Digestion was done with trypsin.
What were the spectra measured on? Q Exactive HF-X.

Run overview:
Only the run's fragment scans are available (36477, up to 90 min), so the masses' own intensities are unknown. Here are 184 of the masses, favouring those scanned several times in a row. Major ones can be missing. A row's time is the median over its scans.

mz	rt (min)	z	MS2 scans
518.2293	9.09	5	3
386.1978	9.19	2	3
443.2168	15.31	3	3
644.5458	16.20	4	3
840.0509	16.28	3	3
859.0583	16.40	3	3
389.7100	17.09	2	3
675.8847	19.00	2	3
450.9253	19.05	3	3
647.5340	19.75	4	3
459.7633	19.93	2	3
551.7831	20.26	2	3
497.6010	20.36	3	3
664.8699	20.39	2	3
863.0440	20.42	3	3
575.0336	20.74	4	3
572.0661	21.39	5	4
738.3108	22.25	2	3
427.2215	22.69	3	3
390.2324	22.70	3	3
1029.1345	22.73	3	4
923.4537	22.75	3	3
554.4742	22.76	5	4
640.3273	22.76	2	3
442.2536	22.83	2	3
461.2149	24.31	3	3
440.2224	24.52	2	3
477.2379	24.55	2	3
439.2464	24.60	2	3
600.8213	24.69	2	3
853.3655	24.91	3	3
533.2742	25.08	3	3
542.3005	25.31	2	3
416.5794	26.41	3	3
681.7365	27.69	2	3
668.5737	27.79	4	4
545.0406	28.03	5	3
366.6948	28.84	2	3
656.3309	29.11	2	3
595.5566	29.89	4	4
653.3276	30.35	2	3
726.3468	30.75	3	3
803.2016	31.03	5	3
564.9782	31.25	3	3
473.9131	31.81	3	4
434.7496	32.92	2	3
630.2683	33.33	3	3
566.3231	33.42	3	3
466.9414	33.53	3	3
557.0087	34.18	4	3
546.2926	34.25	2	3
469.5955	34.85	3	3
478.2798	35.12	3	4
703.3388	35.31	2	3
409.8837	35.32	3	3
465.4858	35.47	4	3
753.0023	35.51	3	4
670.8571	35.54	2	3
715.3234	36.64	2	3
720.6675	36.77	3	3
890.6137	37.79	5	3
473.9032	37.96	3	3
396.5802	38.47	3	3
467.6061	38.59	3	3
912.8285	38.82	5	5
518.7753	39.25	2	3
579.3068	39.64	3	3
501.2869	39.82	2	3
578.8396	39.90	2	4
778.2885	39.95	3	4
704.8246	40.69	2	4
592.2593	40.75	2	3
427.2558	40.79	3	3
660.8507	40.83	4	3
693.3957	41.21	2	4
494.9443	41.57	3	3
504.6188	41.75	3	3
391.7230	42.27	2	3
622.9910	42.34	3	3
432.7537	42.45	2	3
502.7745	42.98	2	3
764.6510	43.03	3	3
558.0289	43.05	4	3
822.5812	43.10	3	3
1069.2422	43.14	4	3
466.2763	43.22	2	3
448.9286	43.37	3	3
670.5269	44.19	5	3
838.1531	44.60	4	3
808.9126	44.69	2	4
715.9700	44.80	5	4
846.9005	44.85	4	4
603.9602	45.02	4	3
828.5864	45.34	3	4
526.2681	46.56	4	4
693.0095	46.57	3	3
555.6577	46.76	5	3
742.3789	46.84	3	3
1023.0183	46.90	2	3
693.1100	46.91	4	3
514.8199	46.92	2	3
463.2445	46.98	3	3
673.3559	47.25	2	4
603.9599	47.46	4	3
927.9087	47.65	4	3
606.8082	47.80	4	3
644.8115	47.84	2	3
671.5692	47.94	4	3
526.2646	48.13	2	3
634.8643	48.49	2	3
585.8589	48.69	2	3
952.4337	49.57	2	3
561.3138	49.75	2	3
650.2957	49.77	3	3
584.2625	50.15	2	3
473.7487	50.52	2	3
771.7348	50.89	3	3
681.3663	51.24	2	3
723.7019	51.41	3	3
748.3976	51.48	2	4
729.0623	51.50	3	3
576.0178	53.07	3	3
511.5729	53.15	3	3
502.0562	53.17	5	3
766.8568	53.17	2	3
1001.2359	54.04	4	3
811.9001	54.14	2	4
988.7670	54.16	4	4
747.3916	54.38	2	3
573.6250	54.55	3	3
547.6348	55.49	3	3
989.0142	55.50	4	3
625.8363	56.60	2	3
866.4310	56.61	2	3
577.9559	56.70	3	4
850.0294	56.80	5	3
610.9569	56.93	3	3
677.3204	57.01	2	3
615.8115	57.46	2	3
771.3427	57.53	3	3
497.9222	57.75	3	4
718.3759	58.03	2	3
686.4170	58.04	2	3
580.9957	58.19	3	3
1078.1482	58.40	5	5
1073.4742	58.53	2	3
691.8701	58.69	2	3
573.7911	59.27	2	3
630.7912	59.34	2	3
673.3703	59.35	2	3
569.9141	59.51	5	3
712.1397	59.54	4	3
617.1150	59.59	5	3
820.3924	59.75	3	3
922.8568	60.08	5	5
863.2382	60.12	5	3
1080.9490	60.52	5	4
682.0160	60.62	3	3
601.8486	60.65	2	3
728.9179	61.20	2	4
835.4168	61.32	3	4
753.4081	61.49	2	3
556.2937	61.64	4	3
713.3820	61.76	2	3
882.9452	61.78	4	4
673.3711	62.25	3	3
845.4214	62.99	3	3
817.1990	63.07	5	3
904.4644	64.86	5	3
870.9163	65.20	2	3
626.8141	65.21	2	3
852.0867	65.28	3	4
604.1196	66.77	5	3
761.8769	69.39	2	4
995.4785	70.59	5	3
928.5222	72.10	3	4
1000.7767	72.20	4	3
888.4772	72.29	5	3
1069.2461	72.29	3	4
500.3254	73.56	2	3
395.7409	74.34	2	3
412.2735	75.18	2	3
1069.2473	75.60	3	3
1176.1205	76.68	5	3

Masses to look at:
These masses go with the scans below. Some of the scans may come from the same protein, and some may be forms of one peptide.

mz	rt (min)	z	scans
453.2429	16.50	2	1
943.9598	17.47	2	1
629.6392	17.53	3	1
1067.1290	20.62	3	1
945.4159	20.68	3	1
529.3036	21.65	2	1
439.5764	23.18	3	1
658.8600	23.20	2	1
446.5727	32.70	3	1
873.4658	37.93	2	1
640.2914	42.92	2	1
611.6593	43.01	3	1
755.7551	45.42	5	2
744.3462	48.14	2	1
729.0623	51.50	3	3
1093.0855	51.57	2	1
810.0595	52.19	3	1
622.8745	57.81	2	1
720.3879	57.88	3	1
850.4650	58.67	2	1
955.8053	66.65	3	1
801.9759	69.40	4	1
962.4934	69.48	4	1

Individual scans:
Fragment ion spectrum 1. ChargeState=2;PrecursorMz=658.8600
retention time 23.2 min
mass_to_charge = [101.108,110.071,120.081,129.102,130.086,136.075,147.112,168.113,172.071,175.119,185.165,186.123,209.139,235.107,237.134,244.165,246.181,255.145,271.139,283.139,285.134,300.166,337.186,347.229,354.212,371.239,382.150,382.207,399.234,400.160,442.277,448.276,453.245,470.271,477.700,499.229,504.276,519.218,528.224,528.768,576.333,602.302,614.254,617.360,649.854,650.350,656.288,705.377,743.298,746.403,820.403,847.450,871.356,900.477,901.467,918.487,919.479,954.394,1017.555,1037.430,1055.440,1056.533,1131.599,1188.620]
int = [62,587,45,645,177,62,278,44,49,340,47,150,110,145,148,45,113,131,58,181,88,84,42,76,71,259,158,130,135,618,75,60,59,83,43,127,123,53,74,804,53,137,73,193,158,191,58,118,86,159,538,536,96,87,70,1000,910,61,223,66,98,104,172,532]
Assignment: KGNVATEISIER
Confidence: 0.99
Labelled peaks:
ion	m/z
a(1)	101.11
b(2)-H2O	168.11
y(1)	175.12
b(2)	186.12
int. GNV	271.14
b(3)-NH3	283.14
b(3)	300.17
a(4)	371.24
b(4)-NH3	382.21
b(4)	399.23
a(5)	442.28
b(5)-NH3	453.25
b(5)	470.27
y(4)	504.28
y(5)	617.36
p-H2O 2+	649.85
p-NH3 2+	650.35
y(6)	746.40
y(7)	847.45
b(9)	900.48
y(8)-NH3	901.47
y(8)	918.49
y(9)	1017.56
y(10)	1131.60
y(11)	1188.62
Apparently also in the isolation window: DFHVDEQTTVK (2+), giving y(1) 147.11, y(2) 246.18, y(3) 347.23, b(3) 400.16, y(4) 448.28, b(4) 499.23, y(5) 576.33, b(5) 614.25, y(6) 705.38, b(6) 743.30, y(7) 820.40, b(7) 871.36, y(9) 1056.53

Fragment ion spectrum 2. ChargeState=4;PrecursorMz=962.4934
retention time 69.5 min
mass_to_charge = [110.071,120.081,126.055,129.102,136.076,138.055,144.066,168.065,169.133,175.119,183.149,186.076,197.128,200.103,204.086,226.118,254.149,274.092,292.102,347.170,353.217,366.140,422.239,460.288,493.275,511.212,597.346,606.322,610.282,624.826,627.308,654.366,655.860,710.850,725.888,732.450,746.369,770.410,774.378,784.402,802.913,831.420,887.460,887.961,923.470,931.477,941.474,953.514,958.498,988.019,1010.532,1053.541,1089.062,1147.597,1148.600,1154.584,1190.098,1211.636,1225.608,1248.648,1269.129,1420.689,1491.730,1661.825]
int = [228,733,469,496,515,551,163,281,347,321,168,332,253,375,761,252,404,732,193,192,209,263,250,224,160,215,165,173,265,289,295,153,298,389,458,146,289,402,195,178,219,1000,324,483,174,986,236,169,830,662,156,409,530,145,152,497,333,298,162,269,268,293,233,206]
Assignment: VGAADNVFLAPVGVSAAMAMLSLGLAGDTH(+57.02)QEVHTALR
Confidence: 0.45
Next best: VGAADNVFLAPVGVSAAMAMLSLGLAGDTHQEVH(+57.02)TALR, probability 0.25; VGAADNVFLAPVGVSAAMAMLSLGLAGDTHQE(+57.02)VHTALR, probability 0.05
The fragments leave the site open.
Labelled peaks (best match):
ion	m/z
immonium H	110.07
immonium F	120.08
a(2)	129.10
int. PV-CO	169.13
y(1)	175.12
int. PV	197.13
int. GAA	200.10
int. PVG	254.15
int. PVGV	353.22
y(4)	460.29
b(6)-NH3	511.21
y(5)	597.35
b(7)-NH3	610.28
y(10) 2+	624.83
b(7)	627.31
y(12) 2+	710.85
y(13) 2+	746.37
b(8)	774.38
y(14) 2+	802.91
y(15) 2+	831.42
b(9)	887.46
y(16) 2+	887.96
y(36) 4+	923.47
y(17) 2+	931.48
b(10)-NH3	941.47
y(8)	953.51
b(10)	958.50
y(18) 2+	988.02
y(19) 2+	1053.54
y(20) 2+	1089.06
y(9)	1147.60
y(9) isotope	1148.60
y(21) 2+	1154.58
y(22) 2+	1190.10
b(13)	1211.64
y(23) 2+	1225.61
y(10)	1248.65
y(24) 2+	1269.13
y(12)	1420.69
y(13)	1491.73
y(15)	1661.83

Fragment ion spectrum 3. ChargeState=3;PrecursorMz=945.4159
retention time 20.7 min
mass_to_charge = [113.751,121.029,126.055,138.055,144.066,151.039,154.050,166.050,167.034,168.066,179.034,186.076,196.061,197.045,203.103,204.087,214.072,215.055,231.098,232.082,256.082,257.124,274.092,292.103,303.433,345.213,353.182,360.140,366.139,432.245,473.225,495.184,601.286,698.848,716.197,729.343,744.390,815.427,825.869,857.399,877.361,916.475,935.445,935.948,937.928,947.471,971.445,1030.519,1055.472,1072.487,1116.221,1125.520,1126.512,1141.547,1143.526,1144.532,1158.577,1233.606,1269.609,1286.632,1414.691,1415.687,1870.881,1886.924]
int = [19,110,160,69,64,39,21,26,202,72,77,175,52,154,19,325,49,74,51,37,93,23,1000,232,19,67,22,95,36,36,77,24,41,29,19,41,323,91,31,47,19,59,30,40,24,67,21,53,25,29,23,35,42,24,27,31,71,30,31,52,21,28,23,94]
Assignment: TEELQQQNTAPTNSPTK and O-linked sugar of composition HexNAc1Hex1NeuAc2 (+947.323 Da), position not fixed by the fragments
Confidence: 0.90
Labelled peaks:
ion	m/z
HexNAc fragment oxonium	138.06
HexNAc fragment oxonium	144.07
HexNAc-2H2O oxonium	168.07
HexNAc-H2O oxonium	186.08
a(2)	203.10
HexNAc oxonium	204.09
b(2)	231.10
int. QQ	257.12
NeuAc-H2O oxonium	274.09
NeuAc oxonium	292.10
y(3)	345.21
b(3)	360.14
HexHexNAc oxonium	366.14
y(4)	432.25
b(4)	473.23
b(5)	601.29
y(13)-H2O 2+	698.85
b(6)	729.34
y(7)	744.39
y(8)	815.43
b(7)	857.40
y(9)	916.48
b(8)	971.45
y(10)	1030.52
b(9)-NH3	1055.47
b(9)	1072.49
b(10)-H2O	1125.52
b(10)-NH3	1126.51
y(11)-NH3	1141.55
b(10)	1143.53
b(10) isotope	1144.53
y(11)	1158.58
y(12)-NH3	1269.61
y(12)	1286.63
y(13)	1414.69
y(13) isotope	1415.69
Y0	1886.92

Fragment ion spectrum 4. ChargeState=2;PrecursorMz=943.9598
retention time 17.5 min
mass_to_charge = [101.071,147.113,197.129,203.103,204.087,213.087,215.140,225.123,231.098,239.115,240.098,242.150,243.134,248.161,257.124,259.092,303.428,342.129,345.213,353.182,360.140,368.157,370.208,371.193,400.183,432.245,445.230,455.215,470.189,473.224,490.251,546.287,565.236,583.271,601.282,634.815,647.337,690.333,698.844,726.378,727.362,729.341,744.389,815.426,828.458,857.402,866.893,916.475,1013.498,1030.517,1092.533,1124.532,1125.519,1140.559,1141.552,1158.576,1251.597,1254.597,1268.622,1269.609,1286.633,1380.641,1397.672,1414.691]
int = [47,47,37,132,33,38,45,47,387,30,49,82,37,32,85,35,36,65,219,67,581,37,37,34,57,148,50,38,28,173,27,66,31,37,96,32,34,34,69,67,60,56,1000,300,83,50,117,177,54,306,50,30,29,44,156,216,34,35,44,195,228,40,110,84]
Assignment: TEELQQQNTAPTNSPTK
Confidence: 0.99
Labelled peaks:
ion	m/z
immonium Q	101.07
y(1)	147.11
a(2)	203.10
b(2)-H2O	213.09
int. EL-CO	215.14
int. EL-H2O	225.12
b(2)	231.10
int. LQ	242.15
int. EL	243.13
y(2)	248.16
int. QQ	257.12
int. EE	259.09
b(3)-H2O	342.13
y(3)	345.21
int. ELQ-H2O	353.18
b(3)	360.14
int. LQQ	370.21
int. ELQ	371.19
int. PTNS	400.18
y(4)	432.25
a(4)	445.23
b(4)-H2O	455.22
b(4)	473.22
y(5)	546.29
b(5)-H2O	583.27
b(5)	601.28
y(12)-H2O 2+	634.82
y(6)	647.34
y(13)-H2O 2+	698.84
y(7)-H2O	726.38
y(7)-NH3	727.36
b(6)	729.34
y(7)	744.39
y(8)	815.43
b(7)	857.40
y(9)	916.48
y(10)-NH3	1013.50
y(10)	1030.52
b(10)-H2O	1125.52
y(11)-H2O	1140.56
y(11)-NH3	1141.55
y(11)	1158.58
y(12)-H2O	1268.62
y(12)-NH3	1269.61
y(12)	1286.63
y(13)-NH3	1397.67
y(13)	1414.69

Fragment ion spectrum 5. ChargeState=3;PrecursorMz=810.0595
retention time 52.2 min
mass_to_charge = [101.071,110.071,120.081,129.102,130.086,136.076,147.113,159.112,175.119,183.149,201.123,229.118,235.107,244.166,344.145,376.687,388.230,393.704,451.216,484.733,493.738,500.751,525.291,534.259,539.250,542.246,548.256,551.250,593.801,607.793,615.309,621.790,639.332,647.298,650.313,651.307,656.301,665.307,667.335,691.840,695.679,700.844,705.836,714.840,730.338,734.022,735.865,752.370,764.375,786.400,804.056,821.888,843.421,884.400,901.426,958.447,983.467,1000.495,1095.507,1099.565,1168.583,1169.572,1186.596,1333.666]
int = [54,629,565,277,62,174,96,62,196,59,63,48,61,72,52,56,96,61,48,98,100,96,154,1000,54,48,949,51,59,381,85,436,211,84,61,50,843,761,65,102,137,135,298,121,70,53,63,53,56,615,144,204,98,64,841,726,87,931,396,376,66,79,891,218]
Assignment: LDDLRTEDHFSVVDFNHNVR
Confidence: 0.99
Labelled peaks:
ion	m/z
immonium H	110.07
immonium F	120.08
y(1)	175.12
a(2)	201.12
b(2)	229.12
int. FS	235.11
b(3)	344.15
y(3)	388.23
y(6) 2+	393.70
y(7) 2+	451.22
y(8) 2+	500.75
y(4)	525.29
b(9)-H2O 2+	539.25
b(9) 2+	548.26
y(10) 2+	593.80
b(10) 2+	621.79
y(5)	639.33
b(11)-H2O 2+	656.30
b(11) 2+	665.31
y(11) 2+	667.34
y(17) 3+	695.68
b(12)-H2O 2+	705.84
b(12) 2+	714.84
y(18) 3+	734.02
y(12) 2+	735.87
b(13) 2+	764.38
y(6)	786.40
p-H2O 3+	804.06
b(14) 2+	821.89
b(7)	843.42
y(7)-NH3	884.40
y(7)	901.43
b(8)	958.45
y(8)-NH3	983.47
y(8)	1000.50
b(9)	1095.51
y(9)	1099.57
y(10)-H2O	1168.58
y(10)-NH3	1169.57
y(10)	1186.60
y(11)	1333.67

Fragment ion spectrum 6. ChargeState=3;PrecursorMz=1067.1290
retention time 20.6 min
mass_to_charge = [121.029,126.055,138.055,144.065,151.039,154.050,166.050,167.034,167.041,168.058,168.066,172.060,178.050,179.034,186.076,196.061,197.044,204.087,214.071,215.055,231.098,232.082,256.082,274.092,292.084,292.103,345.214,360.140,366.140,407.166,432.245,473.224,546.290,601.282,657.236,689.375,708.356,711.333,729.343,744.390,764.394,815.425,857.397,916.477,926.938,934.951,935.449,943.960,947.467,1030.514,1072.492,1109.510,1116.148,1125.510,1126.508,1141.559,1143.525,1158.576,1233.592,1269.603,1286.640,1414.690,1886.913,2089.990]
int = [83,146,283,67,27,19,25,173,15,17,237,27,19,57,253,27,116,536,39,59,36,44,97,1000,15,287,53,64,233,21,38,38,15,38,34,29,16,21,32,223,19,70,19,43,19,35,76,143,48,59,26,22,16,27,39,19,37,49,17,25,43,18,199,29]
Assignment: TEELQQQNTAPTNSPTK + O-linked sugar of composition HexNAc2Hex2NeuAc2 (+1312.455 Da) (site open)
Confidence: 0.90
Labelled peaks:
ion	m/z
HexNAc fragment oxonium	138.06
HexNAc fragment oxonium	144.07
HexNAc-2H2O oxonium	168.07
HexNAc-H2O oxonium	186.08
HexNAc oxonium	204.09
b(2)	231.10
NeuAc-H2O oxonium	274.09
NeuAc oxonium	292.10
y(3)	345.21
b(3)	360.14
HexHexNAc oxonium	366.14
y(4)	432.25
b(4)	473.22
y(5)	546.29
b(5)	601.28
HexHexNAcNeuAc oxonium	657.24
b(6)-H2O	711.33
b(6)	729.34
y(7)	744.39
y(14) 2+	764.39
y(8)	815.43
b(7)	857.40
y(9)	916.48
Y0 2+	943.96
y(10)	1030.51
b(9)	1072.49
b(10)-H2O	1125.51
b(10)-NH3	1126.51
y(11)-NH3	1141.56
b(10)	1143.53
y(11)	1158.58
y(12)-NH3	1269.60
y(12)	1286.64
y(13)	1414.69
Y0	1886.91
Y1	2089.99

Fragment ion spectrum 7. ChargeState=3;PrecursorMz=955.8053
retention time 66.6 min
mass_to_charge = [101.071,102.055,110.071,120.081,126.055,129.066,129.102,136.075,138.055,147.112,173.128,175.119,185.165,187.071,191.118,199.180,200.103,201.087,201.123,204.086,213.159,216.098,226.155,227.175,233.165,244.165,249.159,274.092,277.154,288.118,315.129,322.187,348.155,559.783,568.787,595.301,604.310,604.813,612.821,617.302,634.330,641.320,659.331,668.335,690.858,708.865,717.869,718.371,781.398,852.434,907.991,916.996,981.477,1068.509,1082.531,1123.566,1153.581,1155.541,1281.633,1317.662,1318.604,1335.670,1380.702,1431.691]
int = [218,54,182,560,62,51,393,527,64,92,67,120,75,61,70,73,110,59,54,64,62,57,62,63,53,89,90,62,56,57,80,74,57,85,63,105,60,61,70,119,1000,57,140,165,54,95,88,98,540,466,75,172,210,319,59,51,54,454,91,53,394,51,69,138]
Assignment: LLDK(+162.05)FIEDAQVLYSSEAFPTNFR
Confidence: 0.80
Labelled peaks:
ion	m/z
immonium Q	101.07
immonium E	102.06
immonium F	120.08
immonium Y	136.08
y(1)	175.12
int. VL-CO	185.17
int. DA	187.07
a(2)	199.18
int. AQ	200.10
int. EA	201.09
int. VL	213.16
int. TN	216.10
b(2)	227.18
int. LY-CO	249.16
int. LY	277.15
int. SEA	288.12
int. DAQ	315.13
y(2)	322.19
int. EAF	348.16
b(8)-H2O 2+	559.78
b(8) 2+	568.79
b(9)-H2O 2+	595.30
b(9) 2+	604.31
b(9) 2+ isotope	604.81
y(5)-NH3	617.30
y(5)	634.33
b(10)-H2O 2+	659.33
b(10) 2+	668.34
b(11)-H2O 2+	708.87
b(11) 2+	717.87
b(11) 2+ isotope	718.37
y(6)	781.40
y(7)	852.43
y(8)	981.48
y(9)	1068.51
y(10)	1155.54
b(10)-H2O	1317.66
y(11)	1318.60
b(10)	1335.67
y(12)	1431.69

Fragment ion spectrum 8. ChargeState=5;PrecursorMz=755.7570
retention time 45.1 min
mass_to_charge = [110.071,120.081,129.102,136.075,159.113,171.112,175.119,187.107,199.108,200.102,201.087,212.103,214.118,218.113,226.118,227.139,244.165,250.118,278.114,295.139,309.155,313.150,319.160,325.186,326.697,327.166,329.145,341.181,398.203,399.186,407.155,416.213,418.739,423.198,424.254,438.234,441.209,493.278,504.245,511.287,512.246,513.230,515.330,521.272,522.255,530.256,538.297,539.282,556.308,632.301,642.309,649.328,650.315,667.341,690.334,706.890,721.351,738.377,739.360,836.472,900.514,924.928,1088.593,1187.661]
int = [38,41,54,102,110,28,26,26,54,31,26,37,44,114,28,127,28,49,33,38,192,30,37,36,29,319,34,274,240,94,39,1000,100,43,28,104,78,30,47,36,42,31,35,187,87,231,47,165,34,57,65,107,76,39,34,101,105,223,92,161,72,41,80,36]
Assignment: NYELLCGDNTRKSVDNYQECYLAM(+15.99)VPSHAVVAR
Confidence: 0.60
Labelled peaks:
ion	m/z
immonium H	110.07
immonium Y	136.08
y(1)	175.12
a(2)	250.12
b(2)	278.11
y(6) 2+	326.70
b(3)	407.16
y(8) 2+	418.74
y(5)	515.33
y(8)	836.47

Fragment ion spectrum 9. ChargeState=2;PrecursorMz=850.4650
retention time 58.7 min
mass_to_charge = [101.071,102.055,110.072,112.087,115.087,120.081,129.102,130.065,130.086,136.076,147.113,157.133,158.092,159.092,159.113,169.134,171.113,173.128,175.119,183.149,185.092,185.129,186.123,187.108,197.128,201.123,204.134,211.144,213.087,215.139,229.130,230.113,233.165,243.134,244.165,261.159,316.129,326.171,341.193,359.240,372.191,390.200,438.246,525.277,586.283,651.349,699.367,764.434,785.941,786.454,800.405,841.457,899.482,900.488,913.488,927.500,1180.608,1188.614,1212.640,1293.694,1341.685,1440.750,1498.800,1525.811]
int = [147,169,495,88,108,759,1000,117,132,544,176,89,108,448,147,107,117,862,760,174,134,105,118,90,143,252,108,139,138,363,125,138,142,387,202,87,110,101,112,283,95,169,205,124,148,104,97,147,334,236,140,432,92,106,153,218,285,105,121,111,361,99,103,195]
Assignment: ELFINRYIYEIAR
Confidence: 0.99
Labelled peaks:
ion	m/z
a(1)	102.06
immonium R-NH3	112.09
immonium F	120.08
immonium Y	136.08
int. IA-CO	157.13
y(1)-NH3	158.09
y(1)	175.12
int. IA	185.13
a(2)	215.14
y(2)-NH3	229.13
int. LF-CO	233.17
b(2)	243.13
int. LF	261.16
y(3)	359.24
b(3)-H2O	372.19
b(3)	390.20
y(5)	651.35
y(6)	764.43
y(12) 2+	785.94
p-H2O 2+	841.46
y(7)	927.50
y(9)-NH3	1180.61
b(9)	1212.64
y(10)-NH3	1293.69
b(10)	1341.69
b(12)	1525.81

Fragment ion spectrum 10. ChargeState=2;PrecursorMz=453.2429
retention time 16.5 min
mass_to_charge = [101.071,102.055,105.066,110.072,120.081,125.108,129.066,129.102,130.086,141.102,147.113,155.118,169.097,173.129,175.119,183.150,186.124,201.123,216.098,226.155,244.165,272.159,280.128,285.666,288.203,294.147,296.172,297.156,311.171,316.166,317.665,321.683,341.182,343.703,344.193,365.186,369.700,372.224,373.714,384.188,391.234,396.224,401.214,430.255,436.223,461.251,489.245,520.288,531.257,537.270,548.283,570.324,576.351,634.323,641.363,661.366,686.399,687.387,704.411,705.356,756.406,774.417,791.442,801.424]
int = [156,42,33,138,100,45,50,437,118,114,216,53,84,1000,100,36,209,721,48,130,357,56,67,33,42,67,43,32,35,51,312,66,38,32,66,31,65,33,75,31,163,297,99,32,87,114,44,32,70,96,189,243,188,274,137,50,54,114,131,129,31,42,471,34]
Assignment: SLAPTAAM(+15.99)K
Confidence: 0.99
Labelled peaks:
ion	m/z
y(1)-H2O	129.10
y(1)-NH3	130.09
int. AP-CO	141.10
y(1)	147.11
int. AP	169.10
a(2)	173.13
b(2)	201.12
a(3)	244.17
b(3)	272.16
y(6)-CH4SO 2+	285.67
y(2)	294.15
y(6) 2+	317.67
int. APTA	341.18
y(3)	365.19
y(4)-CH4SO	372.22
y(8)-NH3 2+	401.21
y(4)	436.22
y(5)	537.27
y(6)-CH4SO	570.32
y(6)	634.32
y(7)-CH4SO	641.36
y(7)	705.36
y(8)-NH3	801.42

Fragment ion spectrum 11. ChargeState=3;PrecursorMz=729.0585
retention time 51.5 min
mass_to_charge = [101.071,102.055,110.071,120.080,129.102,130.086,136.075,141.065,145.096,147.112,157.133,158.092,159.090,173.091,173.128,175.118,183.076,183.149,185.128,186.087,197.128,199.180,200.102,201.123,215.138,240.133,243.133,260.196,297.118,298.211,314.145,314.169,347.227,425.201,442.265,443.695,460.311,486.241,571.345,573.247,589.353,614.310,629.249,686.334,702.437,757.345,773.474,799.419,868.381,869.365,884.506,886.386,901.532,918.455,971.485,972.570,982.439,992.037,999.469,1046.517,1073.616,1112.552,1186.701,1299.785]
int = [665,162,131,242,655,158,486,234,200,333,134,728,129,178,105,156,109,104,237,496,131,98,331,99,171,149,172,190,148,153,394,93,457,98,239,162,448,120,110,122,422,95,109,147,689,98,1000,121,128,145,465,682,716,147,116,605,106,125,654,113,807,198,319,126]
Assignment: NAQGEEKEILTAQALELSLK
Confidence: 0.99
Labelled peaks:
ion	m/z
immonium Q	101.07
immonium E	102.06
y(1)-H2O	129.10
y(1)-NH3	130.09
int. TA-CO	145.10
y(1)	147.11
int. AL-CO	157.13
a(2)	158.09
int. TA	173.09
int. LS-CO	173.13
int. AL	185.13
b(2)	186.09
int. LT-H2O	197.13
int. AQ	200.10
int. LS	201.12
int. LT	215.14
int. EI	243.13
y(2)	260.20
b(3)-NH3	297.12
b(3)	314.15
int. ALE	314.17
y(3)	347.23
y(8)-H2O 2+	442.27
b(8) 2+	443.70
y(4)	460.31
y(5)-H2O	571.35
y(5)	589.35
b(6)	629.25
y(6)	702.44
b(7)	757.35
y(7)	773.47
b(8)-H2O	868.38
b(8)-NH3	869.37
y(8)-NH3	884.51
b(8)	886.39
y(8)	901.53
y(9)	972.57
b(9)-NH3	982.44
y(18)-NH3 2+	992.04
b(9)	999.47
y(10)	1073.62
b(10)	1112.55
y(11)	1186.70
y(12)	1299.79

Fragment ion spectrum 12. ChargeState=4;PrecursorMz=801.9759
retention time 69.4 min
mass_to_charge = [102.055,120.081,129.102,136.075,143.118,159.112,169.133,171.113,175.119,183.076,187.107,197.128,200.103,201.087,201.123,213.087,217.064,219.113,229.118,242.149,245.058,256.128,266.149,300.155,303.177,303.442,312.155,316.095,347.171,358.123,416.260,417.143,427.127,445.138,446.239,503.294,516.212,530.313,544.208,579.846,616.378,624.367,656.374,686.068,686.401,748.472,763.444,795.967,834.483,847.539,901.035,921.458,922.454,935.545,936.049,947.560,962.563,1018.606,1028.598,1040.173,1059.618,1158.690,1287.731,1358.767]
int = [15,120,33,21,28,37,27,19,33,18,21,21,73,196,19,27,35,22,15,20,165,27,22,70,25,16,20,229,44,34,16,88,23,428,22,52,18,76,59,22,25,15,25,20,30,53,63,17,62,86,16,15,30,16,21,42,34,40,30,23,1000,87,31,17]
Assignment: QLALK(+57.02)NPNKNVILSPLSVSIALAFLSLGAR
Confidence: 0.20
Next best: QLALKNPNK(+57.02)NVILSPLSVSIALAFLSLGAR, probability 0.15
The fragments leave the site open.
Labelled peaks (best match):
ion	m/z
immonium F	120.08
y(1)	175.12
b(2)	242.15
y(3)	303.18
y(4)	416.26
y(5)	503.29
y(6)	616.38
y(7)	763.44
b(14) 2+	795.97
y(8)	834.48
b(16) 2+	901.04
b(17)-H2O 2+	935.55
b(17)-NH3 2+	936.05
y(9)	947.56
y(10)	1018.61
b(19)-H2O 2+	1028.60

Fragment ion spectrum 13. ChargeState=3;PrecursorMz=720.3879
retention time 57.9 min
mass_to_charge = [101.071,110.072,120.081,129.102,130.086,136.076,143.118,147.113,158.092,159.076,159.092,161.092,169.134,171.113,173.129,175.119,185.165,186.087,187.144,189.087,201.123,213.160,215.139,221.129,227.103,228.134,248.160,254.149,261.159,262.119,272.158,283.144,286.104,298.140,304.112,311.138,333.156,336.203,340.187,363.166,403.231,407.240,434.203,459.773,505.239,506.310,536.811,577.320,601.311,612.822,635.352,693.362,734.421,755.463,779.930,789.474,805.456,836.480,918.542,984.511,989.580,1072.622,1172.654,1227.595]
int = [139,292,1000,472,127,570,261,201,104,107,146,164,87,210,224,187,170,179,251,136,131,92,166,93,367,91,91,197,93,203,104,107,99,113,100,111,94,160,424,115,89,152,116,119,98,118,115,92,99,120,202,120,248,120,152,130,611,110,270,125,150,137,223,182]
Assignment: AVTIASAVNC(+57.02)PLYVVHVMSK
Confidence: 0.90
Labelled peaks:
ion	m/z
immonium H	110.07
y(1)-H2O	129.10
y(1)-NH3	130.09
immonium Y	136.08
a(2)	143.12
y(1)	147.11
b(2)	171.11
b(3)-H2O	254.15
b(3)	272.16
y(5)	601.31
y(10)	1172.65

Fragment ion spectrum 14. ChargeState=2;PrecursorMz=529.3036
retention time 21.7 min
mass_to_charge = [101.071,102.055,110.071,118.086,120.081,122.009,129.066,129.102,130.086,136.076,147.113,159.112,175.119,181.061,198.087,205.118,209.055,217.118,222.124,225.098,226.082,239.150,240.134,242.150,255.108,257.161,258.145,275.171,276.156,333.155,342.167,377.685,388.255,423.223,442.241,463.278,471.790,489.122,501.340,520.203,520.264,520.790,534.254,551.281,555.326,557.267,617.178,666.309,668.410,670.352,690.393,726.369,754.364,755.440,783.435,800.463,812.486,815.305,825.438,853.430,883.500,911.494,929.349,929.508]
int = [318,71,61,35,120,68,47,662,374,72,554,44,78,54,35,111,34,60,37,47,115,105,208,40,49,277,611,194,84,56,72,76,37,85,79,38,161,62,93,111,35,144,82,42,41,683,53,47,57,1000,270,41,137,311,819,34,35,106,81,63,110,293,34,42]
Assignment: DRAVDLIQK
Confidence: 0.99
Labelled peaks:
ion	m/z
immonium Q	101.07
y(1)-H2O	129.10
y(1)-NH3	130.09
y(1)	147.11
int. IQ	242.15
b(2)-NH3	255.11
y(2)-H2O	257.16
y(2)-NH3	258.15
y(2)	275.17
y(3)	388.26
b(4)	442.24
y(8)-NH3 2+	463.28
y(8) 2+	471.79
y(4)	501.34
p-NH3 2+	520.79
b(5)	557.27
b(6)	670.35
a(7)	755.44
b(7)	783.44
a(8)	883.50
b(8)	911.49

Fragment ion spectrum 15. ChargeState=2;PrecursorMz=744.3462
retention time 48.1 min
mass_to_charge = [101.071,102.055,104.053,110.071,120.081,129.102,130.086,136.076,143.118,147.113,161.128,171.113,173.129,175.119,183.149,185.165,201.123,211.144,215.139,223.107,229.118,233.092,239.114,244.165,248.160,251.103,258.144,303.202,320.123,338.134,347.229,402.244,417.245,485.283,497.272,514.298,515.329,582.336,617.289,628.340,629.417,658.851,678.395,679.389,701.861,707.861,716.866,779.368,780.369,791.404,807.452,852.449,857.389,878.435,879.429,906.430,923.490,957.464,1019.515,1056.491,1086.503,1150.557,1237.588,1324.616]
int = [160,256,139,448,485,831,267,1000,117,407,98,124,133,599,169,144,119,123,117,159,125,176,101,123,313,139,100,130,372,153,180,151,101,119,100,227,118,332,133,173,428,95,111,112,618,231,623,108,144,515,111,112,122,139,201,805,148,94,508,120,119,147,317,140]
Assignment: YSSMIDYNPLER
Confidence: 0.99
Labelled peaks:
ion	m/z
immonium E	102.06
immonium M	104.05
immonium Y	136.08
y(1)	175.12
a(2)	223.11
b(2)-H2O	233.09
b(2)	251.10
b(3)-H2O	320.12
b(3)	338.13
y(3)	417.25
y(4)-NH3	497.27
y(4)	514.30
y(5)	628.34
y(6)	791.40
y(7)	906.43
y(8)	1019.52
y(9)	1150.56
y(10)	1237.59
y(11)	1324.62

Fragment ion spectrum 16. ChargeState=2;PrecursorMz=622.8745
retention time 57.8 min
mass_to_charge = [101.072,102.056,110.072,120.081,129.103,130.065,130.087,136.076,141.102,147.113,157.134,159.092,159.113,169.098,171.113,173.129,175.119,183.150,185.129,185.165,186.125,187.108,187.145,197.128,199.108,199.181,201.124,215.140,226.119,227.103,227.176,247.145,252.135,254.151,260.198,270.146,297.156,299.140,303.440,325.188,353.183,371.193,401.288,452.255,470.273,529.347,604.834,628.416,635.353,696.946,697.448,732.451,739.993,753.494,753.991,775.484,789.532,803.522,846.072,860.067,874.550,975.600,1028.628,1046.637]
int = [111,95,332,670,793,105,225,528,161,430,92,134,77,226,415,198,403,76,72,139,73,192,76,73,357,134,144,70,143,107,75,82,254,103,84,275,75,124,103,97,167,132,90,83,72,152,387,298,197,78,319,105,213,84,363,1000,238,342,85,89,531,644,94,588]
Assignment: TPATVFVQILR
Confidence: 0.99
Labelled peaks:
ion	m/z
immonium Q	101.07
immonium F	120.08
int. PA-CO	141.10
int. PA	169.10
a(2)	171.11
int. TV-CO	173.13
y(1)	175.12
b(2)	199.11
int. IL-CO	199.18
int. TV	201.12
int. IL	227.18
int. VF	247.15
b(3)-H2O	252.14
b(3)	270.15
b(4)-H2O	353.18
b(4)	371.19
y(3)	401.29
b(5)-H2O	452.26
y(4)	529.35
y(5)	628.42
y(6)	775.48
y(7)	874.55
y(8)	975.60
y(9)-H2O	1028.63
y(9)	1046.64

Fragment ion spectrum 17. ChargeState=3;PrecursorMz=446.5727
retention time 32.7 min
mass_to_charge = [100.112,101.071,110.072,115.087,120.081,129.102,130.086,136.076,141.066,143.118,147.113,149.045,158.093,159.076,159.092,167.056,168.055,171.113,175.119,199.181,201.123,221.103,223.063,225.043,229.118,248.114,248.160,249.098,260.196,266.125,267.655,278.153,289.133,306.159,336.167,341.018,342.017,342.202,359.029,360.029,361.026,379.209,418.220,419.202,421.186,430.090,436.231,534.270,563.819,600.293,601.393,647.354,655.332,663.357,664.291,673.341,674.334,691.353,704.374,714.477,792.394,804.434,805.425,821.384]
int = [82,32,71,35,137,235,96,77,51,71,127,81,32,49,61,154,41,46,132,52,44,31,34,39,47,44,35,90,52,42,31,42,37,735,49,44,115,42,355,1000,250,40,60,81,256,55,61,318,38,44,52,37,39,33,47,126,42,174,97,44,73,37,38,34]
Assignment: QHLGPTGIIDMR
Confidence: 0.99
Labelled peaks:
ion	m/z
a(1)	101.07
immonium H	110.07
y(1)-NH3	158.09
y(1)	175.12
b(2)-H2O	248.11
b(2)-NH3	249.10
b(2)	266.13
y(2)-NH3	289.13
y(2)	306.16
int. IID	342.20
b(3)	379.21
b(4)-H2O	418.22
b(4)-NH3	419.20
y(3)	421.19
b(4)	436.23
y(4)	534.27
y(5)	647.35
a(7)	663.36
b(7)-H2O	673.34
b(7)	691.35
y(6)	704.37
b(8)	804.43
y(7)	805.43

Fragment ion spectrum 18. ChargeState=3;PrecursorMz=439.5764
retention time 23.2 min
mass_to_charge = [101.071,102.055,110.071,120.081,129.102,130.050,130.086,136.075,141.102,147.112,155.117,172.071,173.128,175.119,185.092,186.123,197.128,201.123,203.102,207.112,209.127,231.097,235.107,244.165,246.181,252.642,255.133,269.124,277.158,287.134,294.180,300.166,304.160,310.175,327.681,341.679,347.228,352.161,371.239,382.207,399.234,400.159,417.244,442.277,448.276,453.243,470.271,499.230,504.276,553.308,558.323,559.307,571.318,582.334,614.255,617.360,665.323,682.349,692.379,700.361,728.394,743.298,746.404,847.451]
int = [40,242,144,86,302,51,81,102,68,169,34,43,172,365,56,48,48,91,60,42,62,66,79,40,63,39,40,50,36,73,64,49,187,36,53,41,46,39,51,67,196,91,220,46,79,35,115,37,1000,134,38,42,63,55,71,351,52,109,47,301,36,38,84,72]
The same neutral mass as scan 1, in a different charge state and at about the same time. Recurring here: that scan's b(3), b(4), b(5), y(1), y(4), y(5), y(6) and y(7).
Assignment: KGNVATEISIER
Confidence: 0.99
Labelled peaks:
ion	m/z
immonium E	102.06
int. GN	172.07
int. IS-CO	173.13
y(1)	175.12
b(2)	186.12
int. IS	201.12
int. TE-CO	203.10
y(3) 2+	209.13
int. TE	231.10
y(4) 2+	252.64
b(6)-H2O 2+	277.16
y(2)-NH3	287.13
b(3)	300.17
y(2)	304.16
b(7)-H2O 2+	341.68
a(4)	371.24
b(4)-NH3	382.21
b(4)	399.23
y(3)	417.24
a(5)	442.28
b(5)-NH3	453.24
b(5)	470.27
y(4)	504.28
b(6)-H2O	553.31
b(6)	571.32
y(5)	617.36
b(7)-H2O	682.35
b(7)	700.36
y(6)-H2O	728.39
y(6)	746.40
y(7)	847.45
Apparently also in the isolation window: DFHVDEQTTVK (3+), giving y(1) 147.11, y(2) 246.18, y(3) 347.23, b(3) 400.16, y(4) 448.28, b(4) 499.23, b(5) 614.26, b(6) 743.30

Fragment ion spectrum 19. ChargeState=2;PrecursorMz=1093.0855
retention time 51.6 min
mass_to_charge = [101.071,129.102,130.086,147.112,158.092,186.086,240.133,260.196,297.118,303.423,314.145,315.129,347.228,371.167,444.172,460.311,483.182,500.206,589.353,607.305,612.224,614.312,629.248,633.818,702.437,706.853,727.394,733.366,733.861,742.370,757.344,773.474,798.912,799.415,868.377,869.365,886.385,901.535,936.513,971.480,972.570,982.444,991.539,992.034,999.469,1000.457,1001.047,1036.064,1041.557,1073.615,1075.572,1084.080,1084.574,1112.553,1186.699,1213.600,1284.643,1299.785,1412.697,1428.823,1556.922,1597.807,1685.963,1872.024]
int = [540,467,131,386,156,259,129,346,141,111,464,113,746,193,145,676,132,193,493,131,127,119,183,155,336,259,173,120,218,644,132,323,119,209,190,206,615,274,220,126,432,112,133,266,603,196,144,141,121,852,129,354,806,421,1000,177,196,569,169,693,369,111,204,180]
The same neutral mass as scan 11, at another charge and at about the same time. Shared peaks include that scan's y(5), y(6), y(7), y(8), y(9), y(10), y(11) and y(12).
Assignment: NAQGEEKEILTAQALELSLK
Confidence: 0.99
Labelled peaks:
ion	m/z
immonium Q	101.07
y(1)-H2O	129.10
y(1)-NH3	130.09
y(1)	147.11
a(2)	158.09
b(2)	186.09
y(2)	260.20
b(3)-NH3	297.12
b(3)	314.15
int. QGE	315.13
y(3)	347.23
b(4)	371.17
int. QGEE	444.17
y(4)	460.31
b(5)-NH3	483.18
b(5)	500.21
y(5)	589.35
b(11) 2+	607.31
b(6)-NH3	612.22
b(6)	629.25
b(12)-H2O 2+	633.82
y(6)	702.44
b(13) 2+	706.85
b(14)-H2O 2+	733.37
b(14)-NH3 2+	733.86
b(14) 2+	742.37
b(7)	757.34
y(7)	773.47
b(15) 2+	798.91
b(15) 2+ isotope	799.42
b(8)-H2O	868.38
b(8)-NH3	869.37
b(8)	886.39
y(8)	901.54
y(17) 2+	936.51
a(9)	971.48
y(9)	972.57
b(9)-NH3	982.44
y(18)-H2O 2+	991.54
y(18)-NH3 2+	992.03
b(9)	999.47
y(19) 2+	1036.06
y(10)	1073.62
p-H2O 2+	1084.08
p-NH3 2+	1084.57
b(10)	1112.55
y(11)	1186.70
b(11)	1213.60
b(12)	1284.64
y(12)	1299.79
b(13)	1412.70
y(13)	1428.82
y(14)	1556.92
y(15)	1685.96
y(17)	1872.02

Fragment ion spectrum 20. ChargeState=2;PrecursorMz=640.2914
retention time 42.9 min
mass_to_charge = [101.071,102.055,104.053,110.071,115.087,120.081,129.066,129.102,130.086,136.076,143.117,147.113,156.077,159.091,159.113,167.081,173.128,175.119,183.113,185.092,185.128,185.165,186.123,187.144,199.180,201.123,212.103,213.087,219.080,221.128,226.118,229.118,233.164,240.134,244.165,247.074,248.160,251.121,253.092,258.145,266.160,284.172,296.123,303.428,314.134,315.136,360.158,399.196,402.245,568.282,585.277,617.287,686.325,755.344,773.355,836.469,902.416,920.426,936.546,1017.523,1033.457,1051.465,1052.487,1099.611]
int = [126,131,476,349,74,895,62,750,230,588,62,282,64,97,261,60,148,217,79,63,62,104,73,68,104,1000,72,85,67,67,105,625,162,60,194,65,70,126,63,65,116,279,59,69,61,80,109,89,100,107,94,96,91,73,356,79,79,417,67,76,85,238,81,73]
Assignment: DLMFSTWDHK
Confidence: 0.99
Labelled peaks:
ion	m/z
immonium M	104.05
immonium H	110.07
immonium F	120.08
y(1)-H2O	129.10
y(1)-NH3	130.09
y(1)	147.11
immonium W	159.09
a(2)	201.12
b(2)	229.12
int. DH	253.09
y(2)-H2O	266.16
y(2)	284.17
b(3)	360.16
y(3)	399.20
y(4)	585.28
y(5)	686.33
y(6)-H2O	755.34
y(6)	773.36
y(7)-H2O	902.42
y(7)	920.43
y(8)-H2O	1033.46
y(8)	1051.47

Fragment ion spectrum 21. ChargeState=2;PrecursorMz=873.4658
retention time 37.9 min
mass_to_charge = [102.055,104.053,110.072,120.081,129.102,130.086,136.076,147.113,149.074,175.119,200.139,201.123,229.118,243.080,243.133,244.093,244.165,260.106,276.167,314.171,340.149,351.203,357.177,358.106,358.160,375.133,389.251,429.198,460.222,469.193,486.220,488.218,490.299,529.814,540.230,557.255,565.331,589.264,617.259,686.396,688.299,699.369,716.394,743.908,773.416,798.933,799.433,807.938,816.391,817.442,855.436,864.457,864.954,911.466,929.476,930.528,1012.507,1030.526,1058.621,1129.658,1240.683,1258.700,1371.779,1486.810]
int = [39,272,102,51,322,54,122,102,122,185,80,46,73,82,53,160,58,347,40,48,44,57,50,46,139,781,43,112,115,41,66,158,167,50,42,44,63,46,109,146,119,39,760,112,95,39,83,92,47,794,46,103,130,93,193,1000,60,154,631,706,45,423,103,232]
Assignment: MQDLEAKLTPETLTR
Confidence: 0.90
Labelled peaks:
ion	m/z
immonium E	102.06
immonium M	104.05
y(1)	175.12
int. AK	200.14
int. DL-CO	201.12
int. DL	229.12
b(2)-NH3	243.08
int. LE	243.13
int. QD	244.09
b(2)	260.11
y(2)	276.17
int. LEA	314.17
int. DLE-H2O	340.15
int. QDL	357.18
b(3)-NH3	358.11
int. DLE	358.16
b(3)	375.13
y(3)	389.25
int. DLEA	429.20
a(4)	460.22
int. QDLE	486.22
b(4)	488.22
y(4)	490.30
y(9) 2+	529.81
y(10) 2+	565.33
a(5)	589.26
b(5)	617.26
y(12) 2+	686.40
b(6)	688.30
y(6)-NH3	699.37
y(6)	716.39
y(13) 2+	743.91
y(14)-H2O 2+	798.93
y(7)-H2O	799.43
y(14) 2+	807.94
b(7)	816.39
y(7)	817.44
p-H2O 2+	864.46
p-NH3 2+	864.95
b(8)-H2O	911.47
b(8)	929.48
y(8)	930.53
b(9)-H2O	1012.51
b(9)	1030.53
y(9)	1058.62
y(10)	1129.66
y(11)-H2O	1240.68
y(11)	1258.70
y(12)	1371.78
y(13)	1486.81

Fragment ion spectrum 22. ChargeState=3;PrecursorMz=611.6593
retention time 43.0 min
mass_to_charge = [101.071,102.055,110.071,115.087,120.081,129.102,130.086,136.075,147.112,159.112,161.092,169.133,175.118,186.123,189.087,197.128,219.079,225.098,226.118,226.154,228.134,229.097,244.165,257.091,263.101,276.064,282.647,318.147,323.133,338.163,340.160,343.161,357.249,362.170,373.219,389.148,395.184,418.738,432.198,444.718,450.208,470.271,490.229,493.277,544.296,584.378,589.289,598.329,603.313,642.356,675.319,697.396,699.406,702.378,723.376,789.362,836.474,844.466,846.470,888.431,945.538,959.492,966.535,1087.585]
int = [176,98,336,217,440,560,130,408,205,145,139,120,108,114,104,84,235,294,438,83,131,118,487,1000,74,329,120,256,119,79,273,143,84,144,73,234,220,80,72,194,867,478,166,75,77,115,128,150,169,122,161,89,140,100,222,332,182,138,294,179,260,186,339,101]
Assignment: HSPQPQNVVFDVQIPK
Confidence: 0.99
Labelled peaks:
ion	m/z
immonium Q	101.07
immonium H	110.07
immonium F	120.08
y(1)-H2O	129.10
y(1)-NH3	130.09
y(1)	147.11
b(2)	225.10
y(2)-H2O	226.15
y(2)	244.17
b(6) 2+	338.16
int. PQN	340.16
int. DVQ	343.16
y(3)	357.25
int. VFD	362.17
b(7) 2+	395.18
b(4)-H2O	432.20
b(8) 2+	444.72
b(4)	450.21
int. FDVQ	490.23
y(5)	584.38
b(6)	675.32
y(6)	699.41
b(7)	789.36
y(7)	846.47
b(8)	888.43
y(8)	945.54

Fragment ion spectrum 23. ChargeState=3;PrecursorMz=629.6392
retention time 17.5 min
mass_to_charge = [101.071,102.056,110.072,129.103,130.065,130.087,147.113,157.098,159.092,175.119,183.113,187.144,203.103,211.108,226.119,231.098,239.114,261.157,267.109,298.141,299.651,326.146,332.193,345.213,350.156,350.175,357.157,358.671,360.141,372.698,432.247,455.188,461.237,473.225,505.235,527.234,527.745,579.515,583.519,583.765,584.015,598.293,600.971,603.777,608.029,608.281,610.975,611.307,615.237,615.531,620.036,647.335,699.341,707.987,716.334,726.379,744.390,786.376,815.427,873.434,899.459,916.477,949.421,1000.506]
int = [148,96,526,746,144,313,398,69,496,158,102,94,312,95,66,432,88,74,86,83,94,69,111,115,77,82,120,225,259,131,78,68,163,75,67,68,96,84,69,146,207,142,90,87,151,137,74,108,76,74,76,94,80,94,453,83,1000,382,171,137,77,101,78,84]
Same neutral mass as scan 4, in a different charge state and at about the same time. The peaks in common include that scan's b(4), y(1), y(3), y(4), y(6), y(7), y(8) and y(9).
Assignment: TEELQQQNTAPTNSPTK
Confidence: 0.99
Labelled peaks:
ion	m/z
immonium Q	101.07
immonium E	102.06
y(1)-H2O	129.10
y(1)-NH3	130.09
y(1)	147.11
a(2)	203.10
b(2)	231.10
y(3)	345.21
b(3)	360.14
y(7) 2+	372.70
y(4)	432.25
b(4)	473.23
y(6)	647.34
y(13)-NH3 2+	699.34
y(7)-H2O	726.38
y(7)	744.39
y(8)	815.43
y(9)	916.48

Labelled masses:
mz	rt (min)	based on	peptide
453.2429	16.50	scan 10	SLAPTAAM(+15.99)K
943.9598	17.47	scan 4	TEELQQQNTAPTNSPTK
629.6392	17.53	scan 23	TEELQQQNTAPTNSPTK
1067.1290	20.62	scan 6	TEELQQQNTAPTNSPTK with O-linked sugar of composition HexNAc2Hex2NeuAc2 (+1312.455 Da); the site is not settled
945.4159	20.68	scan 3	TEELQQQNTAPTNSPTK and O-linked sugar of composition HexNAc1Hex1NeuAc2 (+947.323 Da), position not fixed by the fragments
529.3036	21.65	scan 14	DRAVDLIQK
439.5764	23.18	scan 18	KGNVATEISIER
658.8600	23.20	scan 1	KGNVATEISIER
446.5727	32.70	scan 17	QHLGPTGIIDMR
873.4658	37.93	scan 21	MQDLEAKLTPETLTR
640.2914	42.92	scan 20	DLMFSTWDHK
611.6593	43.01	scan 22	HSPQPQNVVFDVQIPK
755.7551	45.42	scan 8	NYELLCGDNTRKSVDNYQECYLAM(+15.99)VPSHAVVAR (uncertain)
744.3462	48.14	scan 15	YSSMIDYNPLER
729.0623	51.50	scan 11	NAQGEEKEILTAQALELSLK
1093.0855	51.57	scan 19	NAQGEEKEILTAQALELSLK
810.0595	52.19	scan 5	LDDLRTEDHFSVVDFNHNVR
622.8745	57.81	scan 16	TPATVFVQILR
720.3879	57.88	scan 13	AVTIASAVNC(+57.02)PLYVVHVMSK
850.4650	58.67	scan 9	ELFINRYIYEIAR
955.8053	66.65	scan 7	LLDK(+162.05)FIEDAQVLYSSEAFPTNFR (uncertain)
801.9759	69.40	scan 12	QLALK(+57.02)NPNKNVILSPLSVSIALAFLSLGAR (only a guess)
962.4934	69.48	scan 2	VGAADNVFLAPVGVSAAMAMLSLGLAGDTH(+57.02)QEVHTALR (only a guess)